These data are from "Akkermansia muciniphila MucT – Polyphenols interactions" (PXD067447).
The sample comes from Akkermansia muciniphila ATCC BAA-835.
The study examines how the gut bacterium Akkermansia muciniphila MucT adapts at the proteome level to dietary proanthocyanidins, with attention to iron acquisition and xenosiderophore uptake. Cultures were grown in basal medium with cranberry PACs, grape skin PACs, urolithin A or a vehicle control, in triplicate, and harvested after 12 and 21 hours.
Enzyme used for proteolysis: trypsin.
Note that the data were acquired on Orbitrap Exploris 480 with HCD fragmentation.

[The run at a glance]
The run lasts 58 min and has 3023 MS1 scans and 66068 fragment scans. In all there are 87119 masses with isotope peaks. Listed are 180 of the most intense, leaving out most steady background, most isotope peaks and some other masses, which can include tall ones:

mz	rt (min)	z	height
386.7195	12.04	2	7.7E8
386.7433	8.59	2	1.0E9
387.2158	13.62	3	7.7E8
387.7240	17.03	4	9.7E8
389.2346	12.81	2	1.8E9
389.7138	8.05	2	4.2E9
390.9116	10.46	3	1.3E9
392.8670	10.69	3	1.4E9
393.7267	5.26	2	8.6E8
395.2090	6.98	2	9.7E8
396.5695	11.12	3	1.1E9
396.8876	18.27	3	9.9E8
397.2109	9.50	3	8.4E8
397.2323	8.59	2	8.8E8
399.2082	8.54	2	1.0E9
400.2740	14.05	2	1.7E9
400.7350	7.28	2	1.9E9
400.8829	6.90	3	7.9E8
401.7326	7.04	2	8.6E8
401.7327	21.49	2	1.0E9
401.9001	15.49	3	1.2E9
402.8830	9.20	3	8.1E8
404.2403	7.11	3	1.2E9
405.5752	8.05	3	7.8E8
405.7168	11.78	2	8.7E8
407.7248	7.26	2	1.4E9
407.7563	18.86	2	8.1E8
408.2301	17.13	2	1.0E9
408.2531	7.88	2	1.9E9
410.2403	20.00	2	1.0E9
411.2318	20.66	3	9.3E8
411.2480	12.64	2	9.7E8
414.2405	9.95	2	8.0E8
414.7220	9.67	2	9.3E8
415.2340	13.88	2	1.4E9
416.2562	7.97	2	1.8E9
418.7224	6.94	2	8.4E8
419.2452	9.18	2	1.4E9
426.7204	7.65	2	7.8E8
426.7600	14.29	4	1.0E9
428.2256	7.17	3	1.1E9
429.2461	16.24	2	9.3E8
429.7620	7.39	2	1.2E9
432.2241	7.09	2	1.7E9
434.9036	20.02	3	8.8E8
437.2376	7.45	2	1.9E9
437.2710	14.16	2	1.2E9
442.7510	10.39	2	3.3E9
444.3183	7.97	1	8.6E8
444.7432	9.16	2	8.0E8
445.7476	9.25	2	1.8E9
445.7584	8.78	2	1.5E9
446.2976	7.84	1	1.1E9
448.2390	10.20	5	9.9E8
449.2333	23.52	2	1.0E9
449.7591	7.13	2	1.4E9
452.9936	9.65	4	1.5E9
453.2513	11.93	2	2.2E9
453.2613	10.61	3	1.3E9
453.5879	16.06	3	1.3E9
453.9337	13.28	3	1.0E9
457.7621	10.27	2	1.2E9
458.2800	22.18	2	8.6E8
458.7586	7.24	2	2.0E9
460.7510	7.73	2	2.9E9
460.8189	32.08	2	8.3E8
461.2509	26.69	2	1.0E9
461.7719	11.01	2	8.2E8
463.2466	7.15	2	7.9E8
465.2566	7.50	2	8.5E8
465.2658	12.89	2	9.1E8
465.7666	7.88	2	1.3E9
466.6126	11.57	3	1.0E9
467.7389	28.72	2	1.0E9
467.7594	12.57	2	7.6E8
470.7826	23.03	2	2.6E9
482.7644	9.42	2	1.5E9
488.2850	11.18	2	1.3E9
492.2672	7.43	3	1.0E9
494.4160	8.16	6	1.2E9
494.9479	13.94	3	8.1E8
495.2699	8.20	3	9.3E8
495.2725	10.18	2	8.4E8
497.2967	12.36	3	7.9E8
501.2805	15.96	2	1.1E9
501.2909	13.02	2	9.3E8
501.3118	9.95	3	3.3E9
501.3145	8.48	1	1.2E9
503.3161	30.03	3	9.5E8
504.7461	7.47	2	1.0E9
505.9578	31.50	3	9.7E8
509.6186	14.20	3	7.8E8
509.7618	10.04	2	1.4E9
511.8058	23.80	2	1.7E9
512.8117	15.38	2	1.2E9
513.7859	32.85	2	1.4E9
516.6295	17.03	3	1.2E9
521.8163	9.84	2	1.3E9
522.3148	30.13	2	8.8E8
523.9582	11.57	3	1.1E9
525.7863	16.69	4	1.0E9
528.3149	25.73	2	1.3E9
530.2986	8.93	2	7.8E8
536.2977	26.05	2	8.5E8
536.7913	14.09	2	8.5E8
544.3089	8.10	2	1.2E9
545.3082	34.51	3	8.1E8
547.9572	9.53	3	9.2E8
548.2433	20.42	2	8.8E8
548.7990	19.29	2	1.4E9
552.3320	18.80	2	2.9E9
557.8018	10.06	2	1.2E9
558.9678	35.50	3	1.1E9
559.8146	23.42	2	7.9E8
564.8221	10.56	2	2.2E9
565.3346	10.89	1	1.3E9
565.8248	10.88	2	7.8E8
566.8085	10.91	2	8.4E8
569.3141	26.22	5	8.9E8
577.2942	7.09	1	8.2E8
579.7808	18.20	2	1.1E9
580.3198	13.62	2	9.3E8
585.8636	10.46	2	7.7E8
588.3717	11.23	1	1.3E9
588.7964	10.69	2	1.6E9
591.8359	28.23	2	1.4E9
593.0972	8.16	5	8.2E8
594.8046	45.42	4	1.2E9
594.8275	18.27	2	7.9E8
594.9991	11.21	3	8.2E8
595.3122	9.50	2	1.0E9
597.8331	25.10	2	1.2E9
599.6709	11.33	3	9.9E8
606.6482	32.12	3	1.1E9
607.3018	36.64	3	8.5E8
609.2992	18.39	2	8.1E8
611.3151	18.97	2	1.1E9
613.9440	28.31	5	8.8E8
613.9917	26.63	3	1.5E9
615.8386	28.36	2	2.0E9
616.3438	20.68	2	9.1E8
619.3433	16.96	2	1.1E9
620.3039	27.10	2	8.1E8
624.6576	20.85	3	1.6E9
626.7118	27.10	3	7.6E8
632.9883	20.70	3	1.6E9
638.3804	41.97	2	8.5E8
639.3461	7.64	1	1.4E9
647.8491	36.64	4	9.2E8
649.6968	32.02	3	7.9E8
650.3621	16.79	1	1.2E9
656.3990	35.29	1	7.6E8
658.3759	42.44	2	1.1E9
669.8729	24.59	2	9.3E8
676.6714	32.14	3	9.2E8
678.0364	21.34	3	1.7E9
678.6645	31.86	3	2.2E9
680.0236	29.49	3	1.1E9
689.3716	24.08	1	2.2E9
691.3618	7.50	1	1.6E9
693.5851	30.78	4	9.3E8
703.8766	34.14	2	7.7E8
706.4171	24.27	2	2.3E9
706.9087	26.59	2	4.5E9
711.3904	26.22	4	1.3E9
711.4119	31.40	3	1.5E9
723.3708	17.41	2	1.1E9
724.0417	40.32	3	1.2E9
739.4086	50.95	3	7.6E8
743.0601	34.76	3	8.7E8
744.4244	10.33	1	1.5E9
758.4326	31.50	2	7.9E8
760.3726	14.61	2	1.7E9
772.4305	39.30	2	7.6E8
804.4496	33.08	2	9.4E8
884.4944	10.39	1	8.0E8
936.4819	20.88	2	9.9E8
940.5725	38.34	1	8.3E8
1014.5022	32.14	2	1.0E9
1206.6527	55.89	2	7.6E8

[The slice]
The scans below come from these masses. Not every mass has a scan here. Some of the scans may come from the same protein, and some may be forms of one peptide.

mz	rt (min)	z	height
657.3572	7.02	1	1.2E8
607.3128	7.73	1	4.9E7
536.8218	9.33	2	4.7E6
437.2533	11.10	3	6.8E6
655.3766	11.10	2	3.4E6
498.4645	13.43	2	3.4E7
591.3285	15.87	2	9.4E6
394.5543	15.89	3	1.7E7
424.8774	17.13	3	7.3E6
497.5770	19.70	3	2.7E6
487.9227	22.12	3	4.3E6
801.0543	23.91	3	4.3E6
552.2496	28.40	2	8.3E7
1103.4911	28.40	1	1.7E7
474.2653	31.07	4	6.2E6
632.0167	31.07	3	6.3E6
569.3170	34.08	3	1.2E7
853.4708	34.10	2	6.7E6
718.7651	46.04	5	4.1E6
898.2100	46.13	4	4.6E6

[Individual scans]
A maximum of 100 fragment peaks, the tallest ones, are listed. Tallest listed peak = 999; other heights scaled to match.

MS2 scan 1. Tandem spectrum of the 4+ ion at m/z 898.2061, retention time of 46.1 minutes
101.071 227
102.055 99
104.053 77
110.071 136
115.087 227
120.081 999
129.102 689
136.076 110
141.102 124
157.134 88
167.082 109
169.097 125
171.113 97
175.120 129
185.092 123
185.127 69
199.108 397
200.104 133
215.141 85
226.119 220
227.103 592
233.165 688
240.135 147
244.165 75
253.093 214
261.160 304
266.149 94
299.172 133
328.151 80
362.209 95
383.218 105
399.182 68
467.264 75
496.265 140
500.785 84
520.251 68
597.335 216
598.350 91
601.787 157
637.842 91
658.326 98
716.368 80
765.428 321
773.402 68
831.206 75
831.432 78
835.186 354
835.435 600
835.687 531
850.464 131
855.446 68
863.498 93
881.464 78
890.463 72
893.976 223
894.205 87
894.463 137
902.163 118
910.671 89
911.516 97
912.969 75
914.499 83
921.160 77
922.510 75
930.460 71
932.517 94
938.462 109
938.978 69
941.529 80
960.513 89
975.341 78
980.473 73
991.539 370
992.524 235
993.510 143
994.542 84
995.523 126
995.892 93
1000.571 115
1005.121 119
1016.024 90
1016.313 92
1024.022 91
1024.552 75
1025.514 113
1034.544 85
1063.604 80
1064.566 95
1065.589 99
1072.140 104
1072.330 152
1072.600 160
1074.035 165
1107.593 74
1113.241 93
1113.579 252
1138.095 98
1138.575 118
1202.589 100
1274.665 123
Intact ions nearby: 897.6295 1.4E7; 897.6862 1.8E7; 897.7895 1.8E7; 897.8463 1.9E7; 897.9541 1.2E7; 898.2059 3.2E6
Proposed peptide: HDPRYLQEYIKTGINMAQSAASDHDFTVLIR [90%]
Fragment assignments:
mz,ion
120.081,imm(F)
835.435,y29 4+ iso1
835.687,y29 4+ iso2
835.186,y29 4+
1113.579,y29 3+ iso1
101.071,imm(Q)
253.093,b2
1074.035,y20 2+
601.787,b9 2+
110.071,imm(H)
175.120,y1
1000.571,y8
136.076,imm(Y)
938.462,y17 2+
102.055,imm(E)
658.326,b10 2+
1138.095,y21 2+
1113.241,y29 3+
863.498,y7
1016.024,b17 2+
500.785,y8 2+
716.368,y13 2+
104.053,imm(M)
520.251,b8 2+

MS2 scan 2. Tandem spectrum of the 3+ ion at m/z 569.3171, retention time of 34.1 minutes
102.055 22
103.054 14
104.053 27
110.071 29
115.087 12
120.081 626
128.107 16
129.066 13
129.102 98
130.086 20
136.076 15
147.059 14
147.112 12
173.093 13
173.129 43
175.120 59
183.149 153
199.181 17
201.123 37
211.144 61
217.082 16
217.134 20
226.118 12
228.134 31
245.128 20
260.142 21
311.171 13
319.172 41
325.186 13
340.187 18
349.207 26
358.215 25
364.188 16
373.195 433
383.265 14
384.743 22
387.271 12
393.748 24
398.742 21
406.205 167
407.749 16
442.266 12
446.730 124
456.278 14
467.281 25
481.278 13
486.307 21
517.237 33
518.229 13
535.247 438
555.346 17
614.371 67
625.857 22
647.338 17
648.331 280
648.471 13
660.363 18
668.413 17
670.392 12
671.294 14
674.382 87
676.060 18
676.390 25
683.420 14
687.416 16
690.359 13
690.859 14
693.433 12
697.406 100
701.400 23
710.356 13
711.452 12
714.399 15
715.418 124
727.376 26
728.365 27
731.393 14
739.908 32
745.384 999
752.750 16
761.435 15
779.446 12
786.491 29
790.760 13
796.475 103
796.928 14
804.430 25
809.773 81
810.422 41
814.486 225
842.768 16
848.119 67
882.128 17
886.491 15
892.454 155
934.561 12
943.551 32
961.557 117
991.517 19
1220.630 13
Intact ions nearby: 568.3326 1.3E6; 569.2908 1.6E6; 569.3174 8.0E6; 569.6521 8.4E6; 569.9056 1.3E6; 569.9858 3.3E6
Proposed peptide: MKLLGATVFPIESGSR [99%]
Fragment assignments:
mz,ion
745.384,y7
120.081,imm(F)
535.247,y5
373.195,y7 2+
648.331,y6
814.486,b8
406.205,y4
892.454,y8
183.149,int(PI-CO)
446.730,y8 2+
715.418,b7
961.557,b9
796.475,b8-H2O
697.406,b7-H2O
614.371,b6
211.144,int(PI)
175.120,y1
173.129,int(TV-CO)
319.172,y3
201.123,int(TV)
517.237,y5-H2O
943.551,b9-H2O
786.491,a8
728.365,y7-NH3
104.053,imm(M)
727.376,y7-H2O
349.207,b7-H2O 2+
358.215,b7 2+
102.055,imm(E)
398.742,b8-H2O 2+
486.307,b4
260.142,b2
245.128,y2-NH3
991.517,y9
340.187,int(PIE)
407.749,b8 2+
217.082,int(ES)
364.188,y7-H2O 2+
1220.630,y12
129.066,int(GA)
481.278,b9 2+
173.093,int(AT)
779.446,y15-NH3 2+

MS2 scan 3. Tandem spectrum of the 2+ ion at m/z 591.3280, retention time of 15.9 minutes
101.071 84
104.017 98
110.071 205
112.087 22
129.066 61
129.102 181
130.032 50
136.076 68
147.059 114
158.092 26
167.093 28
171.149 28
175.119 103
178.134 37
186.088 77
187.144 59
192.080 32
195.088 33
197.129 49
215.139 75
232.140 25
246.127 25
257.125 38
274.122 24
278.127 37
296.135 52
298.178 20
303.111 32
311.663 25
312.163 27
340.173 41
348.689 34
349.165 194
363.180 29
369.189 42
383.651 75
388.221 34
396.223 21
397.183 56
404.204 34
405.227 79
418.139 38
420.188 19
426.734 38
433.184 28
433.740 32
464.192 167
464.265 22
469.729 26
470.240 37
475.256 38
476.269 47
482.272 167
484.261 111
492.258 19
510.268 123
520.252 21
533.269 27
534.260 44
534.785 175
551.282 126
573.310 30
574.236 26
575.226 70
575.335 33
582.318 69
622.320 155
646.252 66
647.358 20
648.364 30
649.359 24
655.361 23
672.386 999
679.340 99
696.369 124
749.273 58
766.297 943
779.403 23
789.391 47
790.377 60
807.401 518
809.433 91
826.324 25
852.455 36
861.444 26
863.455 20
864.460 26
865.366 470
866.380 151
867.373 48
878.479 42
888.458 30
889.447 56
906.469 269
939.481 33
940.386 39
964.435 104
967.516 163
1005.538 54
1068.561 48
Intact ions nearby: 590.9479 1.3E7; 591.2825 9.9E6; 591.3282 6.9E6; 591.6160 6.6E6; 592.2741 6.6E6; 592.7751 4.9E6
Proposed peptide: ITTGHPVLMGR [99%]
Fragment assignments:
mz,ion
672.386,y6
110.071,imm(H)
534.785,y10 2+
482.272,a5
967.516,y9
510.268,b5
484.261,y9 2+
175.119,y1
405.227,y7 2+
215.139,b2
582.318,prec-H2O 2+
187.144,a2
397.183,int(TTGH)
296.135,int(TGH)
197.129,b2-H2O
1068.561,y10
476.269,y4
475.256,y9-H2O 2+
278.127,int(TGH-H2O)
575.335,y5
433.740,y8 2+
363.180,y3
158.092,y1-NH3
232.140,y2
655.361,y6-NH3
112.087,imm(R-NH3)
298.178,b3-H2O
492.258,b5-H2O

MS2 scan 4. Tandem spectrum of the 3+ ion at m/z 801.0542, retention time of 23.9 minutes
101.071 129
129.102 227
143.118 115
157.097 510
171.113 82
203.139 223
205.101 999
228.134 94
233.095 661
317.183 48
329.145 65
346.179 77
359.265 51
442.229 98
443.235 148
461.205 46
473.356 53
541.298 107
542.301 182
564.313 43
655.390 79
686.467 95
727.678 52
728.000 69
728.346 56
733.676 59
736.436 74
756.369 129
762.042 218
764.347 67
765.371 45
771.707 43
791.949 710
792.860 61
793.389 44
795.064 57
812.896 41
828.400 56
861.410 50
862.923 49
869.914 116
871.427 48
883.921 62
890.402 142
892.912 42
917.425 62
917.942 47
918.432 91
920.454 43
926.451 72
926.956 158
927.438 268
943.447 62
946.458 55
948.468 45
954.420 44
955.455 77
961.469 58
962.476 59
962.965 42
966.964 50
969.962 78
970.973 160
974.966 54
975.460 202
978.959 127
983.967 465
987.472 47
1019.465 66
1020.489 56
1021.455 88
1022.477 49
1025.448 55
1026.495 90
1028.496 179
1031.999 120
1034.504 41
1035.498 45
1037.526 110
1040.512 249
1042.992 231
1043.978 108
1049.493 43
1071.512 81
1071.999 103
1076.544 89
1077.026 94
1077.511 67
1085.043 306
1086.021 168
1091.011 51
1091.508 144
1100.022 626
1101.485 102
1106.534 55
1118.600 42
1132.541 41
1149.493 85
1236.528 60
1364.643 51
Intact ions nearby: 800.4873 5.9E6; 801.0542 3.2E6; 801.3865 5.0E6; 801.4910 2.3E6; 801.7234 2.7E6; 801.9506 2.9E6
Proposed peptide: unidentified

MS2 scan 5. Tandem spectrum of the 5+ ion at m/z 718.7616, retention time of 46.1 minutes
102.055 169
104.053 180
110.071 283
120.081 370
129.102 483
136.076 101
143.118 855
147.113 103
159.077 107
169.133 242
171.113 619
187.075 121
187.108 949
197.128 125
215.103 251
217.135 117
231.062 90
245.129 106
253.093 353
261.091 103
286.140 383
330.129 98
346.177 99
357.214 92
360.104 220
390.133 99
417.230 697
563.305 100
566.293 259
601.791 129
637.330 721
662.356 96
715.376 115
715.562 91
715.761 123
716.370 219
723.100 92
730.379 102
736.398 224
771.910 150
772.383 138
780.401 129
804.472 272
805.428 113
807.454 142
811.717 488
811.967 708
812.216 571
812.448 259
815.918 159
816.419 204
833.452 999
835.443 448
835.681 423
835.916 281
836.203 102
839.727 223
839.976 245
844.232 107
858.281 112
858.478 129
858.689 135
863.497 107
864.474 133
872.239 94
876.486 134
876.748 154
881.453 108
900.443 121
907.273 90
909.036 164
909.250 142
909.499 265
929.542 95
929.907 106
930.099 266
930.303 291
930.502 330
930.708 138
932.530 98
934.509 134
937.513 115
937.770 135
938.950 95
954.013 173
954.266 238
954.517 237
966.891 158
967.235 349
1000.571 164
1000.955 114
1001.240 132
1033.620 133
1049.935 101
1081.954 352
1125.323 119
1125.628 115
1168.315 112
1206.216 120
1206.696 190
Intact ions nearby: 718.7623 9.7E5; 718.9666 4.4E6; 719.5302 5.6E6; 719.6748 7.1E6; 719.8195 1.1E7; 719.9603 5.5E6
The same neutral mass as scan 1, in a different charge state and at about the same time. Recurring here: scan 1's b2, b9 2+, y7, y8 and y13 2+.
Proposed peptide: HDPRYLQEYIKTGINMAQSAASDHDFTVLIR [85%]
Fragment assignments:
mz,ion
637.330,y11 2+
120.081,imm(F)
253.093,b2
110.071,imm(H)
716.370,y13 2+
816.419,y15 2+ iso1
104.053,imm(M)
102.055,imm(E)
1000.571,y8
815.918,y15 2+
601.791,b9 2+
780.401,y14 2+
715.376,prec-NH3 5+
881.453,y16 2+
863.497,y7
136.076,imm(Y)

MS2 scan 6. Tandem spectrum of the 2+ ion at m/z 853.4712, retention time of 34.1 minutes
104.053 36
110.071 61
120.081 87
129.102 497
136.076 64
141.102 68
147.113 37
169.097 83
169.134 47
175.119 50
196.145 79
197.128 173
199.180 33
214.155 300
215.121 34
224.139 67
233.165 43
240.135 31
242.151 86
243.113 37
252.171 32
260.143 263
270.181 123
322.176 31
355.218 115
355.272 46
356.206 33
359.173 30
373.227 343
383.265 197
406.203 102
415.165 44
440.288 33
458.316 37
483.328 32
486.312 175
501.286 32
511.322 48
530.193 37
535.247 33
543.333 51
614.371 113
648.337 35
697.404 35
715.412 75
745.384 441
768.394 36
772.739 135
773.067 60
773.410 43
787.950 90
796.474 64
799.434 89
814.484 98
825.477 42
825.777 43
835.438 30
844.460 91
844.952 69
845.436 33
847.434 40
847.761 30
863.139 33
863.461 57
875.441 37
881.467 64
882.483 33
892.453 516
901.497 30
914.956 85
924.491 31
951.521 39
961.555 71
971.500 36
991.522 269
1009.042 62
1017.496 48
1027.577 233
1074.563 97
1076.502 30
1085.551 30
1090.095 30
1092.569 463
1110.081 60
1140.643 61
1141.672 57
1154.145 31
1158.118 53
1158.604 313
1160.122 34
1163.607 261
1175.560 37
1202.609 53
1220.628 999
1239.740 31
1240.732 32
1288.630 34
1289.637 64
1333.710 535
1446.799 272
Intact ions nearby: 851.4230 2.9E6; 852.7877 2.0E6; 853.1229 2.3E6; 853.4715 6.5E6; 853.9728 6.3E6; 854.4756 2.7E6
The same neutral mass as scan 2, in a different charge state and at about the same time. Shared peaks include that scan's y1, y4, y5, y6, y7, y8, y9 and y12.
Proposed peptide: MKLLGATVFPIESGSR [99%]
Fragment assignments:
mz,ion
1220.628,y12
1333.710,y13
892.453,y8
1092.569,y10
745.384,y7
373.227,b3
1446.799,y14
991.522,y9
260.143,b2
1163.607,y11
486.312,b4
355.218,b3-H2O
614.371,b6
406.203,y4
814.484,b8
1074.563,y10-H2O
844.460,prec-H2O 2+
787.950,y15 2+
120.081,imm(F)
242.151,int(LGA)
715.412,b7
961.555,b9
844.952,prec-NH3 2+
796.474,b8-H2O
1202.609,y12-H2O
543.333,b5
175.119,y1
355.272,int(KLL)
243.113,b2-NH3
458.316,a4
104.053,imm(M)
697.404,b7-H2O
648.337,y6
535.247,y5

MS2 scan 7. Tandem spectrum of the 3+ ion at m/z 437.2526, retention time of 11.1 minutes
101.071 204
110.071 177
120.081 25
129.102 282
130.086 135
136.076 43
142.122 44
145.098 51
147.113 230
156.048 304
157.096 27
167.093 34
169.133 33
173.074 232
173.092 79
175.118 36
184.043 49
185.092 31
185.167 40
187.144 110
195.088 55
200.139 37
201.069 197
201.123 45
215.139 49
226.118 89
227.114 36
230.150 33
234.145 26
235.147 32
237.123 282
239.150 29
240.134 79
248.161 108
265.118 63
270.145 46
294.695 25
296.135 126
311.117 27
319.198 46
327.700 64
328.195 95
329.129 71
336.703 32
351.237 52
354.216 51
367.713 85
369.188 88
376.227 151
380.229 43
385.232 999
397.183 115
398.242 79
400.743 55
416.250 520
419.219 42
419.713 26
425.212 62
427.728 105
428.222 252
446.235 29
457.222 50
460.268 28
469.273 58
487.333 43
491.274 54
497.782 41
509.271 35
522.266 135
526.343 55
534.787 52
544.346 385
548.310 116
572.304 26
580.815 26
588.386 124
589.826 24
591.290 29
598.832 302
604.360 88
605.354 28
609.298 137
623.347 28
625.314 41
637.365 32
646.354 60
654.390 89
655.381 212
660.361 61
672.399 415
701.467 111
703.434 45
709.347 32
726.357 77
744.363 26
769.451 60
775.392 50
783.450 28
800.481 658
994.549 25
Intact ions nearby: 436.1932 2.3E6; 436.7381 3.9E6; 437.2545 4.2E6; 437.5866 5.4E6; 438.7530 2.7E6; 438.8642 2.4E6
Compared with scan 3, this peptide measures about 128.09 Da heavier. Shared peaks include scan 3's b2. Moved by the same mass, divided by the ion's charge: that scan's y3 to 491.274 (y4 here), y4 to 604.360 (y5 here), y5 to 703.434 (y6 here), y6 to 800.481 (y7 here), y7 2+ to 469.273 (y8 2+ here).
Proposed peptide: ITTGHPVLMGRK [99%]
Fragment assignments:
mz,ion
800.481,y7
598.832,y11 2+
129.102,y1-H2O
147.113,y1
110.071,imm(H)
130.086,y1-NH3
296.135,int(TGH)
548.310,y10 2+
397.183,int(TTGH)
187.144,a2
604.360,y5
469.273,y8 2+
400.743,y7 2+
491.274,y4
215.139,b2
703.434,y6
497.782,y9 2+
783.450,y7-NH3
589.826,y11-H2O 2+

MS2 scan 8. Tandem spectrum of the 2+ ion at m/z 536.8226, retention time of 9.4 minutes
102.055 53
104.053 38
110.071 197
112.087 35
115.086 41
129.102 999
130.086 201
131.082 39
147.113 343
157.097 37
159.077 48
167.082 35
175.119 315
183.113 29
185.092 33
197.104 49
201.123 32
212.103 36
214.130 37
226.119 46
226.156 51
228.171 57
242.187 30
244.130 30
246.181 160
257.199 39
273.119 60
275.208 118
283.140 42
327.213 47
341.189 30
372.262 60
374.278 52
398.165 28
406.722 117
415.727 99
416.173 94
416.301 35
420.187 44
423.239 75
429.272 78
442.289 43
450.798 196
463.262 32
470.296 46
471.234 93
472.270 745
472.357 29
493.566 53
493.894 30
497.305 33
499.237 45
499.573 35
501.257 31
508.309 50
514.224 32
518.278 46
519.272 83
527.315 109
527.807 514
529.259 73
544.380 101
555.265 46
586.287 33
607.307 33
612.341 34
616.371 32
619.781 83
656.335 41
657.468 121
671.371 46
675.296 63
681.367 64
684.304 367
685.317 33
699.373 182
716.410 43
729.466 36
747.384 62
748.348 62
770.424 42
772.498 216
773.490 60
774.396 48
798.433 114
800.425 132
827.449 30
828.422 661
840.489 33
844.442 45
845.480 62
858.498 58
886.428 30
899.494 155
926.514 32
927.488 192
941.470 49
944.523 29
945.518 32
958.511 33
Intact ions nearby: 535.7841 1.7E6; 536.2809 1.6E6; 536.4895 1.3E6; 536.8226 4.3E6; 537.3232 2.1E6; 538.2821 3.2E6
Proposed peptide: GDKDLGIVKK [99%]
Fragment assignments:
mz,ion
129.102,y1-H2O
527.807,prec-H2O 2+
147.113,y1
772.498,y7
130.086,y1-NH3
450.798,y8 2+
699.373,b7
657.468,y6
275.208,y2
798.433,b8
544.380,y5
416.173,b4
529.259,b5
681.367,b7-H2O
374.278,y3
508.309,y9 2+
671.371,a7
442.289,y8-NH3 2+
283.140,b3-H2O
257.199,y2-H2O
586.287,b6
926.514,b9
398.165,b4-H2O

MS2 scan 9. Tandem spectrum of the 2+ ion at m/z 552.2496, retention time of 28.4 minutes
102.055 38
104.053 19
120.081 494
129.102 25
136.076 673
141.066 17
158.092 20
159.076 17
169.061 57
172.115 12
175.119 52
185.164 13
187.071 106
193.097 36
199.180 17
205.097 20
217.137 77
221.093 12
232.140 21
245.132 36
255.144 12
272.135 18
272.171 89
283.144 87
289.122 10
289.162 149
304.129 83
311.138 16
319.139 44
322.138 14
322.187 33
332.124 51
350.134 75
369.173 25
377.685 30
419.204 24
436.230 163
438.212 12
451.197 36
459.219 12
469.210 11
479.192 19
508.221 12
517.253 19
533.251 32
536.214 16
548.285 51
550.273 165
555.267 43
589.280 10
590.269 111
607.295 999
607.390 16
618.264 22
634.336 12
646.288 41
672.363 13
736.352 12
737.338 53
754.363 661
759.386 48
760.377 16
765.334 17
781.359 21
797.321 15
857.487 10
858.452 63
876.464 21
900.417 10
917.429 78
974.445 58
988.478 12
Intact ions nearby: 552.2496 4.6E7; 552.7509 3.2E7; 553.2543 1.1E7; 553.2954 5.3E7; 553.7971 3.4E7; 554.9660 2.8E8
Proposed peptide: EGYFGNFGGR [99%]
Fragment assignments:
mz,ion
607.295,y6
136.076,imm(Y)
754.363,y7
120.081,imm(F)
550.273,y5
436.230,y4
289.162,y3
590.269,y6-NH3
187.071,b2
283.144,int(YF-CO)
917.429,y8
350.134,b3
974.445,y9
169.061,b2-H2O
737.338,y7-NH3
175.119,y1
332.124,b3-H2O
319.139,int(FGN)
102.055,a1
193.097,int(GY-CO)
533.251,y5-NH3
377.685,y7 2+
369.173,y7-NH3 2+
419.204,y4-NH3
232.140,y2
158.092,y1-NH3
205.097,int(FG)
479.192,b4-H2O
272.135,y3-NH3
159.076,a2
311.138,int(YF)
536.214,b5-H2O
797.321,b7-H2O
322.138,a3
459.219,y8 2+
221.093,int(GY)

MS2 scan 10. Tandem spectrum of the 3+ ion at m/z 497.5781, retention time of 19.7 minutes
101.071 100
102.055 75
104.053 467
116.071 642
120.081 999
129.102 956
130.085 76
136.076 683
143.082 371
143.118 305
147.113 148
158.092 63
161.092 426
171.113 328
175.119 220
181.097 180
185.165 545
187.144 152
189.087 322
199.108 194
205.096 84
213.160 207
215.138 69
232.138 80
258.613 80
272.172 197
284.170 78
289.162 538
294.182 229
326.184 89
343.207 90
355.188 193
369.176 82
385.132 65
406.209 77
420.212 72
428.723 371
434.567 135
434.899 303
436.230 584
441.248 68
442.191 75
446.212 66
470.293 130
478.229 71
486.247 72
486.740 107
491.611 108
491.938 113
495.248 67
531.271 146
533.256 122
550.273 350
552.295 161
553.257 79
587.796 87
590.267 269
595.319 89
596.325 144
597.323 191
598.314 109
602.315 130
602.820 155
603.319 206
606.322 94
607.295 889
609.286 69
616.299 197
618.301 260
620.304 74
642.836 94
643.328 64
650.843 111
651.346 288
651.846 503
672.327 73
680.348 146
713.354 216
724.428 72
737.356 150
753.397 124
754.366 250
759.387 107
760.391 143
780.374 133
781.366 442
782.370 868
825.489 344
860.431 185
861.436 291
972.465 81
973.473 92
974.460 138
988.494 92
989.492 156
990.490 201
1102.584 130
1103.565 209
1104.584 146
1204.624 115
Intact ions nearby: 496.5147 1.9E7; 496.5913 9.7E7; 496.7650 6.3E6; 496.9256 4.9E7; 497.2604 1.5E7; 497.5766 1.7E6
Against scan 9, this peptide measures about 387.23 Da heavier. Shared peaks include scan 9's y1, y2, y3, y4, y5, y6, y7 and y9. Shifted by that mass: scan 9's b3 to 737.356 (b6 here).
Proposed peptide: MKKEGYFGNFGGR [99%]
Fragment assignments:
mz,ion
120.081,imm(F)
607.295,y6
136.076,imm(Y)
436.230,y4
289.162,y3
104.053,imm(M)
550.273,y5
590.267,y6-NH3
754.366,y7
175.119,y1
616.299,y11 2+
737.356,b6
680.348,y12 2+
974.460,y9
533.256,y5-NH3
369.176,y7-NH3 2+
232.138,y2
102.055,imm(E)
478.229,int(KEGY)
158.092,y1-NH3

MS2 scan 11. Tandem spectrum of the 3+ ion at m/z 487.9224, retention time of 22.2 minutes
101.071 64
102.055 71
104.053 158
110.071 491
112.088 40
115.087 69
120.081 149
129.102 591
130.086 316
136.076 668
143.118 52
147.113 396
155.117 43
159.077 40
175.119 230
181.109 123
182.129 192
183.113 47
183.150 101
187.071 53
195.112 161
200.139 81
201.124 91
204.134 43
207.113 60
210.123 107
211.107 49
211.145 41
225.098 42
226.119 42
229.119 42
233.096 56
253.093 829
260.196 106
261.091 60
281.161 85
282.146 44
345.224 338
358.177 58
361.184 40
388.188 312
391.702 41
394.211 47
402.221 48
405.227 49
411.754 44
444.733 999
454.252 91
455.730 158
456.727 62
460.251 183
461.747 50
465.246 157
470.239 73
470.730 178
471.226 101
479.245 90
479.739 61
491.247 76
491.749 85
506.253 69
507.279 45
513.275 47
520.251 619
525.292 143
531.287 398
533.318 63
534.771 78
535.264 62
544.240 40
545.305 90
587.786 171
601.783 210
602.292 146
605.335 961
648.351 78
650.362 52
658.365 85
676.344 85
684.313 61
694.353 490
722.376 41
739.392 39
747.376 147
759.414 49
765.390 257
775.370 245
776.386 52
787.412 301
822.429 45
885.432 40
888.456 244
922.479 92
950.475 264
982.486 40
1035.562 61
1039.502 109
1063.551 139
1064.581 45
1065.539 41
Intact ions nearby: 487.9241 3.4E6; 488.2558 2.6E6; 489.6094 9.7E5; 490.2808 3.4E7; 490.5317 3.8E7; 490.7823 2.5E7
Compared with scan 1, this peptide measures about 2128.05 Da lighter. Recurring here: scan 1's b2, b8 2+ and b9 2+.
Proposed peptide: HDPRYLQEYIK [99%]
Fragment assignments:
mz,ion
605.335,y9 2+
253.093,b2
136.076,imm(Y)
520.251,b8 2+
129.102,y1-H2O
110.071,imm(H)
147.113,y1
130.086,y1-NH3
787.412,int(PRYLQE)
601.783,b9 2+
455.730,b7 2+
1039.502,b8
260.196,y2
658.365,int(PRYLQ)
102.055,imm(E)
101.071,imm(Q)
225.098,a2
391.702,b6 2+
112.088,imm(R-NH3)

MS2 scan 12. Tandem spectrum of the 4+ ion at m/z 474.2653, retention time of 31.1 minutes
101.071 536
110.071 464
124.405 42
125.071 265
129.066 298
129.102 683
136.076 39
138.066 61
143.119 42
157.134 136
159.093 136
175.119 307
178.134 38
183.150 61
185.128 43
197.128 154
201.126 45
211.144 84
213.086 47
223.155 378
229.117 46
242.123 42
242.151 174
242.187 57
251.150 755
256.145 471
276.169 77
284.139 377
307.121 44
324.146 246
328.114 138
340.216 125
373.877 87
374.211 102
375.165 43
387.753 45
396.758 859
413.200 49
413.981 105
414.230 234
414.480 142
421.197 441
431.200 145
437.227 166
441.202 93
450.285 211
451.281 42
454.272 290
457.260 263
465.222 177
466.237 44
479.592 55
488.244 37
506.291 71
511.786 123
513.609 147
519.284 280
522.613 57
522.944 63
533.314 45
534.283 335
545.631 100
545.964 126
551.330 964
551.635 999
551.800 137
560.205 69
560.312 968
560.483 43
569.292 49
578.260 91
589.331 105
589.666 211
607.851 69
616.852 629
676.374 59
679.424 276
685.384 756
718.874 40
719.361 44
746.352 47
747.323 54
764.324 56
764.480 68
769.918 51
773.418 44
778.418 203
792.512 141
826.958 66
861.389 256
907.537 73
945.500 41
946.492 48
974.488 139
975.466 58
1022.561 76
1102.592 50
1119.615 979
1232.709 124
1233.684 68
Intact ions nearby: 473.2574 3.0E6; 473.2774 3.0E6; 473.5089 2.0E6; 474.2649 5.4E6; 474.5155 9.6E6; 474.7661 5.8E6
Proposed peptide: GALPWHLPDDLKTFKR [99%]
Fragment assignments:
mz,ion
551.635,y13 3+
1119.615,y9
560.312,y9 2+
551.330,y4
396.758,y6 2+
685.384,y11 2+
251.150,int(HL)
616.852,y10 2+
101.071,a2
256.145,int(PW-CO)
110.071,imm(H)
421.197,int(PWH)
223.155,int(HL-CO)
284.139,int(PW)
534.283,int(LPWH)
175.119,y1
129.066,b2
454.272,y7 2+
519.284,y12 3+
679.424,y5
457.260,y11 3+
324.146,int(WH)
450.285,y3
589.666,y14 3+ iso1
778.418,y12 2+
242.151,b3
437.227,int(WHL)
792.512,y6
328.114,int(PDD)
551.800,y9-NH3 2+
157.134,int(AL-CO)
159.093,imm(W)
340.216,y5 2+
1232.709,y10
511.786,y8 2+
413.981,y13 4+
589.331,y14 3+
374.211,y9 3+ iso1
441.202,int(LPDD)
373.877,y9 3+
211.144,int(LP)
276.169,y4 2+
1022.561,y8
907.537,y7
607.851,y10-H2O 2+
183.150,int(LP-CO)
676.374,y11-H2O 2+
242.187,int(LK)
1102.592,y9-NH3
569.292,int(PDDLK)
213.086,int(PD)
229.117,int(DL)
533.314,y4-H2O
387.753,y6-H2O 2+
185.128,int(AL)

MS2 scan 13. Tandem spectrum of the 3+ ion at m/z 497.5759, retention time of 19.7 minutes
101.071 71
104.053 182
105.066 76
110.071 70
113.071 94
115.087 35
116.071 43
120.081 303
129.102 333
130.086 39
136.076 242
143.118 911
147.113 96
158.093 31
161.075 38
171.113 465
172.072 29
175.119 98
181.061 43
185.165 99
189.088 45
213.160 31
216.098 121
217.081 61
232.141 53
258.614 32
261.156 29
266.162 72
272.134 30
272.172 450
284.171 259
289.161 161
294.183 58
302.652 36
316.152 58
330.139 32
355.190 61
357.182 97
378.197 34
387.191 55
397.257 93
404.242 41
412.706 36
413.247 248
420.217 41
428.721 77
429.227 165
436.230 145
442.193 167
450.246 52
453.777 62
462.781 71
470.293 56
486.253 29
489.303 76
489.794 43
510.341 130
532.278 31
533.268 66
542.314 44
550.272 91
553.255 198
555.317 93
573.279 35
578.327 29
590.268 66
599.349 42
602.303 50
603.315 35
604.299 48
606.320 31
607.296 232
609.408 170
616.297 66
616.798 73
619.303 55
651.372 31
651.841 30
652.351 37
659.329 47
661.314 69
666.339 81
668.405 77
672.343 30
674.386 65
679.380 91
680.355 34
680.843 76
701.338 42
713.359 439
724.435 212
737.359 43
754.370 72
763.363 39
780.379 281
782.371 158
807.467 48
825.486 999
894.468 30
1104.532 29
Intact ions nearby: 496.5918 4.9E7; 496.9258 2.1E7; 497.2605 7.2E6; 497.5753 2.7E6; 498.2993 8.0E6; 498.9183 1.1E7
The same precursor as scan 10 and at about the same time. The peaks in common include that scan's y2, y3, y4, y5, y6, y7, y11 2+ and y12 2+.
Proposed peptide: MKKEGYFGNFGGR [90%]
Fragment assignments:
mz,ion
120.081,imm(F)
136.076,imm(Y)
607.296,y6
104.053,imm(M)
289.161,y3
436.230,y4
175.119,y1
550.272,y5
616.798,y11 2+ iso1
754.370,y7
616.297,y11 2+
590.268,y6-NH3
232.141,y2
737.359,b6
680.355,y12 2+
158.093,y1-NH3
272.134,y3-NH3
Probable second peptide in the scan: AVTDVLIHK (2+), giving y1 147.113, b2 171.113, y2 284.171, b4 387.191, y3 397.257, b5 486.253, y4 510.341, y5 609.408, y6 724.435, y7 825.486

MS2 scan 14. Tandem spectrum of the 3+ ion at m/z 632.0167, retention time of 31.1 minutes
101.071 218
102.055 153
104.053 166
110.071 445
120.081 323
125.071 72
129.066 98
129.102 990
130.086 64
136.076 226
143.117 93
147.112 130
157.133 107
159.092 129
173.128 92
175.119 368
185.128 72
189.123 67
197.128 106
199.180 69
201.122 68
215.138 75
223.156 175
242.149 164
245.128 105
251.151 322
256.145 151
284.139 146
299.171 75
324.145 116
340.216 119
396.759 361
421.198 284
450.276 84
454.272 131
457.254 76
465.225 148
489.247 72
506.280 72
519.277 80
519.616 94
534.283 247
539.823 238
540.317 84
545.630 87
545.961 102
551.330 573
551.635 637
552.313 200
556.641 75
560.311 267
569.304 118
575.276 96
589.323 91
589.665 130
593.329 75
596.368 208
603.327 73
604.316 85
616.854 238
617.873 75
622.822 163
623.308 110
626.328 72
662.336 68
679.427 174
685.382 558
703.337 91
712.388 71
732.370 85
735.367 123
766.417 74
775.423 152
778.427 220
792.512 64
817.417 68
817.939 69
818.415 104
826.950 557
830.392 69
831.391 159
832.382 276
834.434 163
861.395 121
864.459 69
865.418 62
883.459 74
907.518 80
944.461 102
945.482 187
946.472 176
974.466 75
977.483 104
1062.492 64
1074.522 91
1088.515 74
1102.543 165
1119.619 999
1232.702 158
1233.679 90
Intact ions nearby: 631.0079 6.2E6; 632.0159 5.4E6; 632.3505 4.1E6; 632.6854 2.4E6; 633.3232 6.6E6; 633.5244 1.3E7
The same neutral mass as scan 12, at another charge and at about the same time. The peaks in common include scan 12's y7 2+, y9, y9 2+, y10, y10 2+, y11 2+, y12 2+ and y13 3+.
Proposed peptide: GALPWHLPDDLKTFKR [99%]
Fragment assignments:
mz,ion
1119.619,y9
551.635,y13 3+
551.330,y4
685.382,y11 2+
826.950,y13 2+
110.071,imm(H)
175.119,y1
396.759,y6 2+
120.081,imm(F)
421.198,int(PWH)
560.311,y9 2+
534.283,int(LPWH)
616.854,y10 2+
778.427,y12 2+
101.071,a2
679.427,y5
1102.543,b10
242.149,b3
1232.702,y10
775.423,b7
454.272,y7 2+
159.092,imm(W)
340.216,y5 2+
129.066,b2
450.276,y3
817.939,y13-H2O 2+
662.336,b6
792.512,y6

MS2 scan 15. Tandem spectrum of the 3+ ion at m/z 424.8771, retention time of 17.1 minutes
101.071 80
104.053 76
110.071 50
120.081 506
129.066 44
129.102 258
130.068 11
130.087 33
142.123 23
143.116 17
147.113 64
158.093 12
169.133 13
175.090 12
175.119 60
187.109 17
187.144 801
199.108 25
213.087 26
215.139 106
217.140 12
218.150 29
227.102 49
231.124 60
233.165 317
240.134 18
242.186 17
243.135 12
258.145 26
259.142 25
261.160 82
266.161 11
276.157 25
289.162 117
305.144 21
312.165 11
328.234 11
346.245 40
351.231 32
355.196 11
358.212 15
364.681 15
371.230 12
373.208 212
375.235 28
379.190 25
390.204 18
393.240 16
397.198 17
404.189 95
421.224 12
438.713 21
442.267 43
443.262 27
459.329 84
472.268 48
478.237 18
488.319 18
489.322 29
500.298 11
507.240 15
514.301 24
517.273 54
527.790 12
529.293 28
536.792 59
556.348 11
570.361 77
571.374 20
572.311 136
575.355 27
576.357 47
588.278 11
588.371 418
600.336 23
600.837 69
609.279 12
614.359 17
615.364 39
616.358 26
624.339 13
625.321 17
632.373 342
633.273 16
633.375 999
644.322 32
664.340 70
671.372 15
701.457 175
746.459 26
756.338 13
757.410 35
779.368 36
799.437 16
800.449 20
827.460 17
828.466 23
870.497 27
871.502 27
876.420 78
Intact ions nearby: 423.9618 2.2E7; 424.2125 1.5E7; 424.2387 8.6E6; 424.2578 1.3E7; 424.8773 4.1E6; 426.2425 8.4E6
Proposed peptide: MKHPDFLDNR [99%]
Fragment assignments:
mz,ion
120.081,imm(F)
289.162,y2
404.189,y3
876.420,y7
104.053,imm(M)
664.340,y5
175.119,y1
517.273,y4
110.071,imm(H)
779.368,y6
379.190,b3-H2O
259.142,y4 2+
305.144,b5 2+
438.713,y7 2+
397.198,b3
507.240,y8 2+
609.279,b5
158.093,y1-NH3
Probable second peptide in the scan: AGGSKLLDGVPEK (3+), giving b2 129.066, y1 147.113, y2 276.157, y3 373.208, b6 514.301, y6 644.322, y7 757.410, y8 870.497

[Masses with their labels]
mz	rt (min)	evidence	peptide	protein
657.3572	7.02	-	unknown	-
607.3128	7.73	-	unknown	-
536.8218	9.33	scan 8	GDKDLGIVKK	trpB
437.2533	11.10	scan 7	ITTGHPVLMGRK	Dihydrofolate reductase (B2UP70)
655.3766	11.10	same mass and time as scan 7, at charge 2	ITTGHPVLMGRK	Dihydrofolate reductase (B2UP70)
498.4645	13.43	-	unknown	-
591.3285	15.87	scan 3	ITTGHPVLMGR	Dihydrofolate reductase (B2UP70)
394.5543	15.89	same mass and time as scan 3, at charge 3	ITTGHPVLMGR	Dihydrofolate reductase (B2UP70)
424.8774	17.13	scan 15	MKHPDFLDNR	AMP nucleosidase (A0AAX0WN74)
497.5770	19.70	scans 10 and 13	MKKEGYFGNFGGR	trpB
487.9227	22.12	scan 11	HDPRYLQEYIK	AMP nucleosidase (A0AAX0WN74)
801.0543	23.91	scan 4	unknown	-
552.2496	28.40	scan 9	EGYFGNFGGR	trpB
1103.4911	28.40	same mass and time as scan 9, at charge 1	EGYFGNFGGR	trpB
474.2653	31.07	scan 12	GALPWHLPDDLKTFKR	Dihydrofolate reductase (B2UP70)
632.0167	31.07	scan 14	GALPWHLPDDLKTFKR	Dihydrofolate reductase (B2UP70)
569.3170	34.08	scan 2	MKLLGATVFPIESGSR	trpB
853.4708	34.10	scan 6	MKLLGATVFPIESGSR	trpB
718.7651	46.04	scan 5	HDPRYLQEYIKTGINMAQSAASDHDFTVLIR	AMP nucleosidase (A0AAX0WN74)
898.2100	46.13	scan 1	HDPRYLQEYIKTGINMAQSAASDHDFTVLIR	AMP nucleosidase (A0AAX0WN74)

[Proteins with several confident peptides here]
- Scans 1, 5, 11 and 15: 3 peptides of AMP nucleosidase (CXT95_04270, A0AAX0WN74). These scans cover residues 16-25 and 62-92 of its 389 residues.
- Scans 2, 6, 8, 9, 10 and 13: 4 peptides of Tryptophan synthase beta chain (trpB, B2ULG9). These scans cover residues 1-13, 147-162 and 377-386 of its 390 residues.
- Scans 3, 7, 12 and 14: 3 peptides of Dihydrofolate reductase (Amuc_2031, B2UP70). These scans cover residues 23-50 of its 159 residues.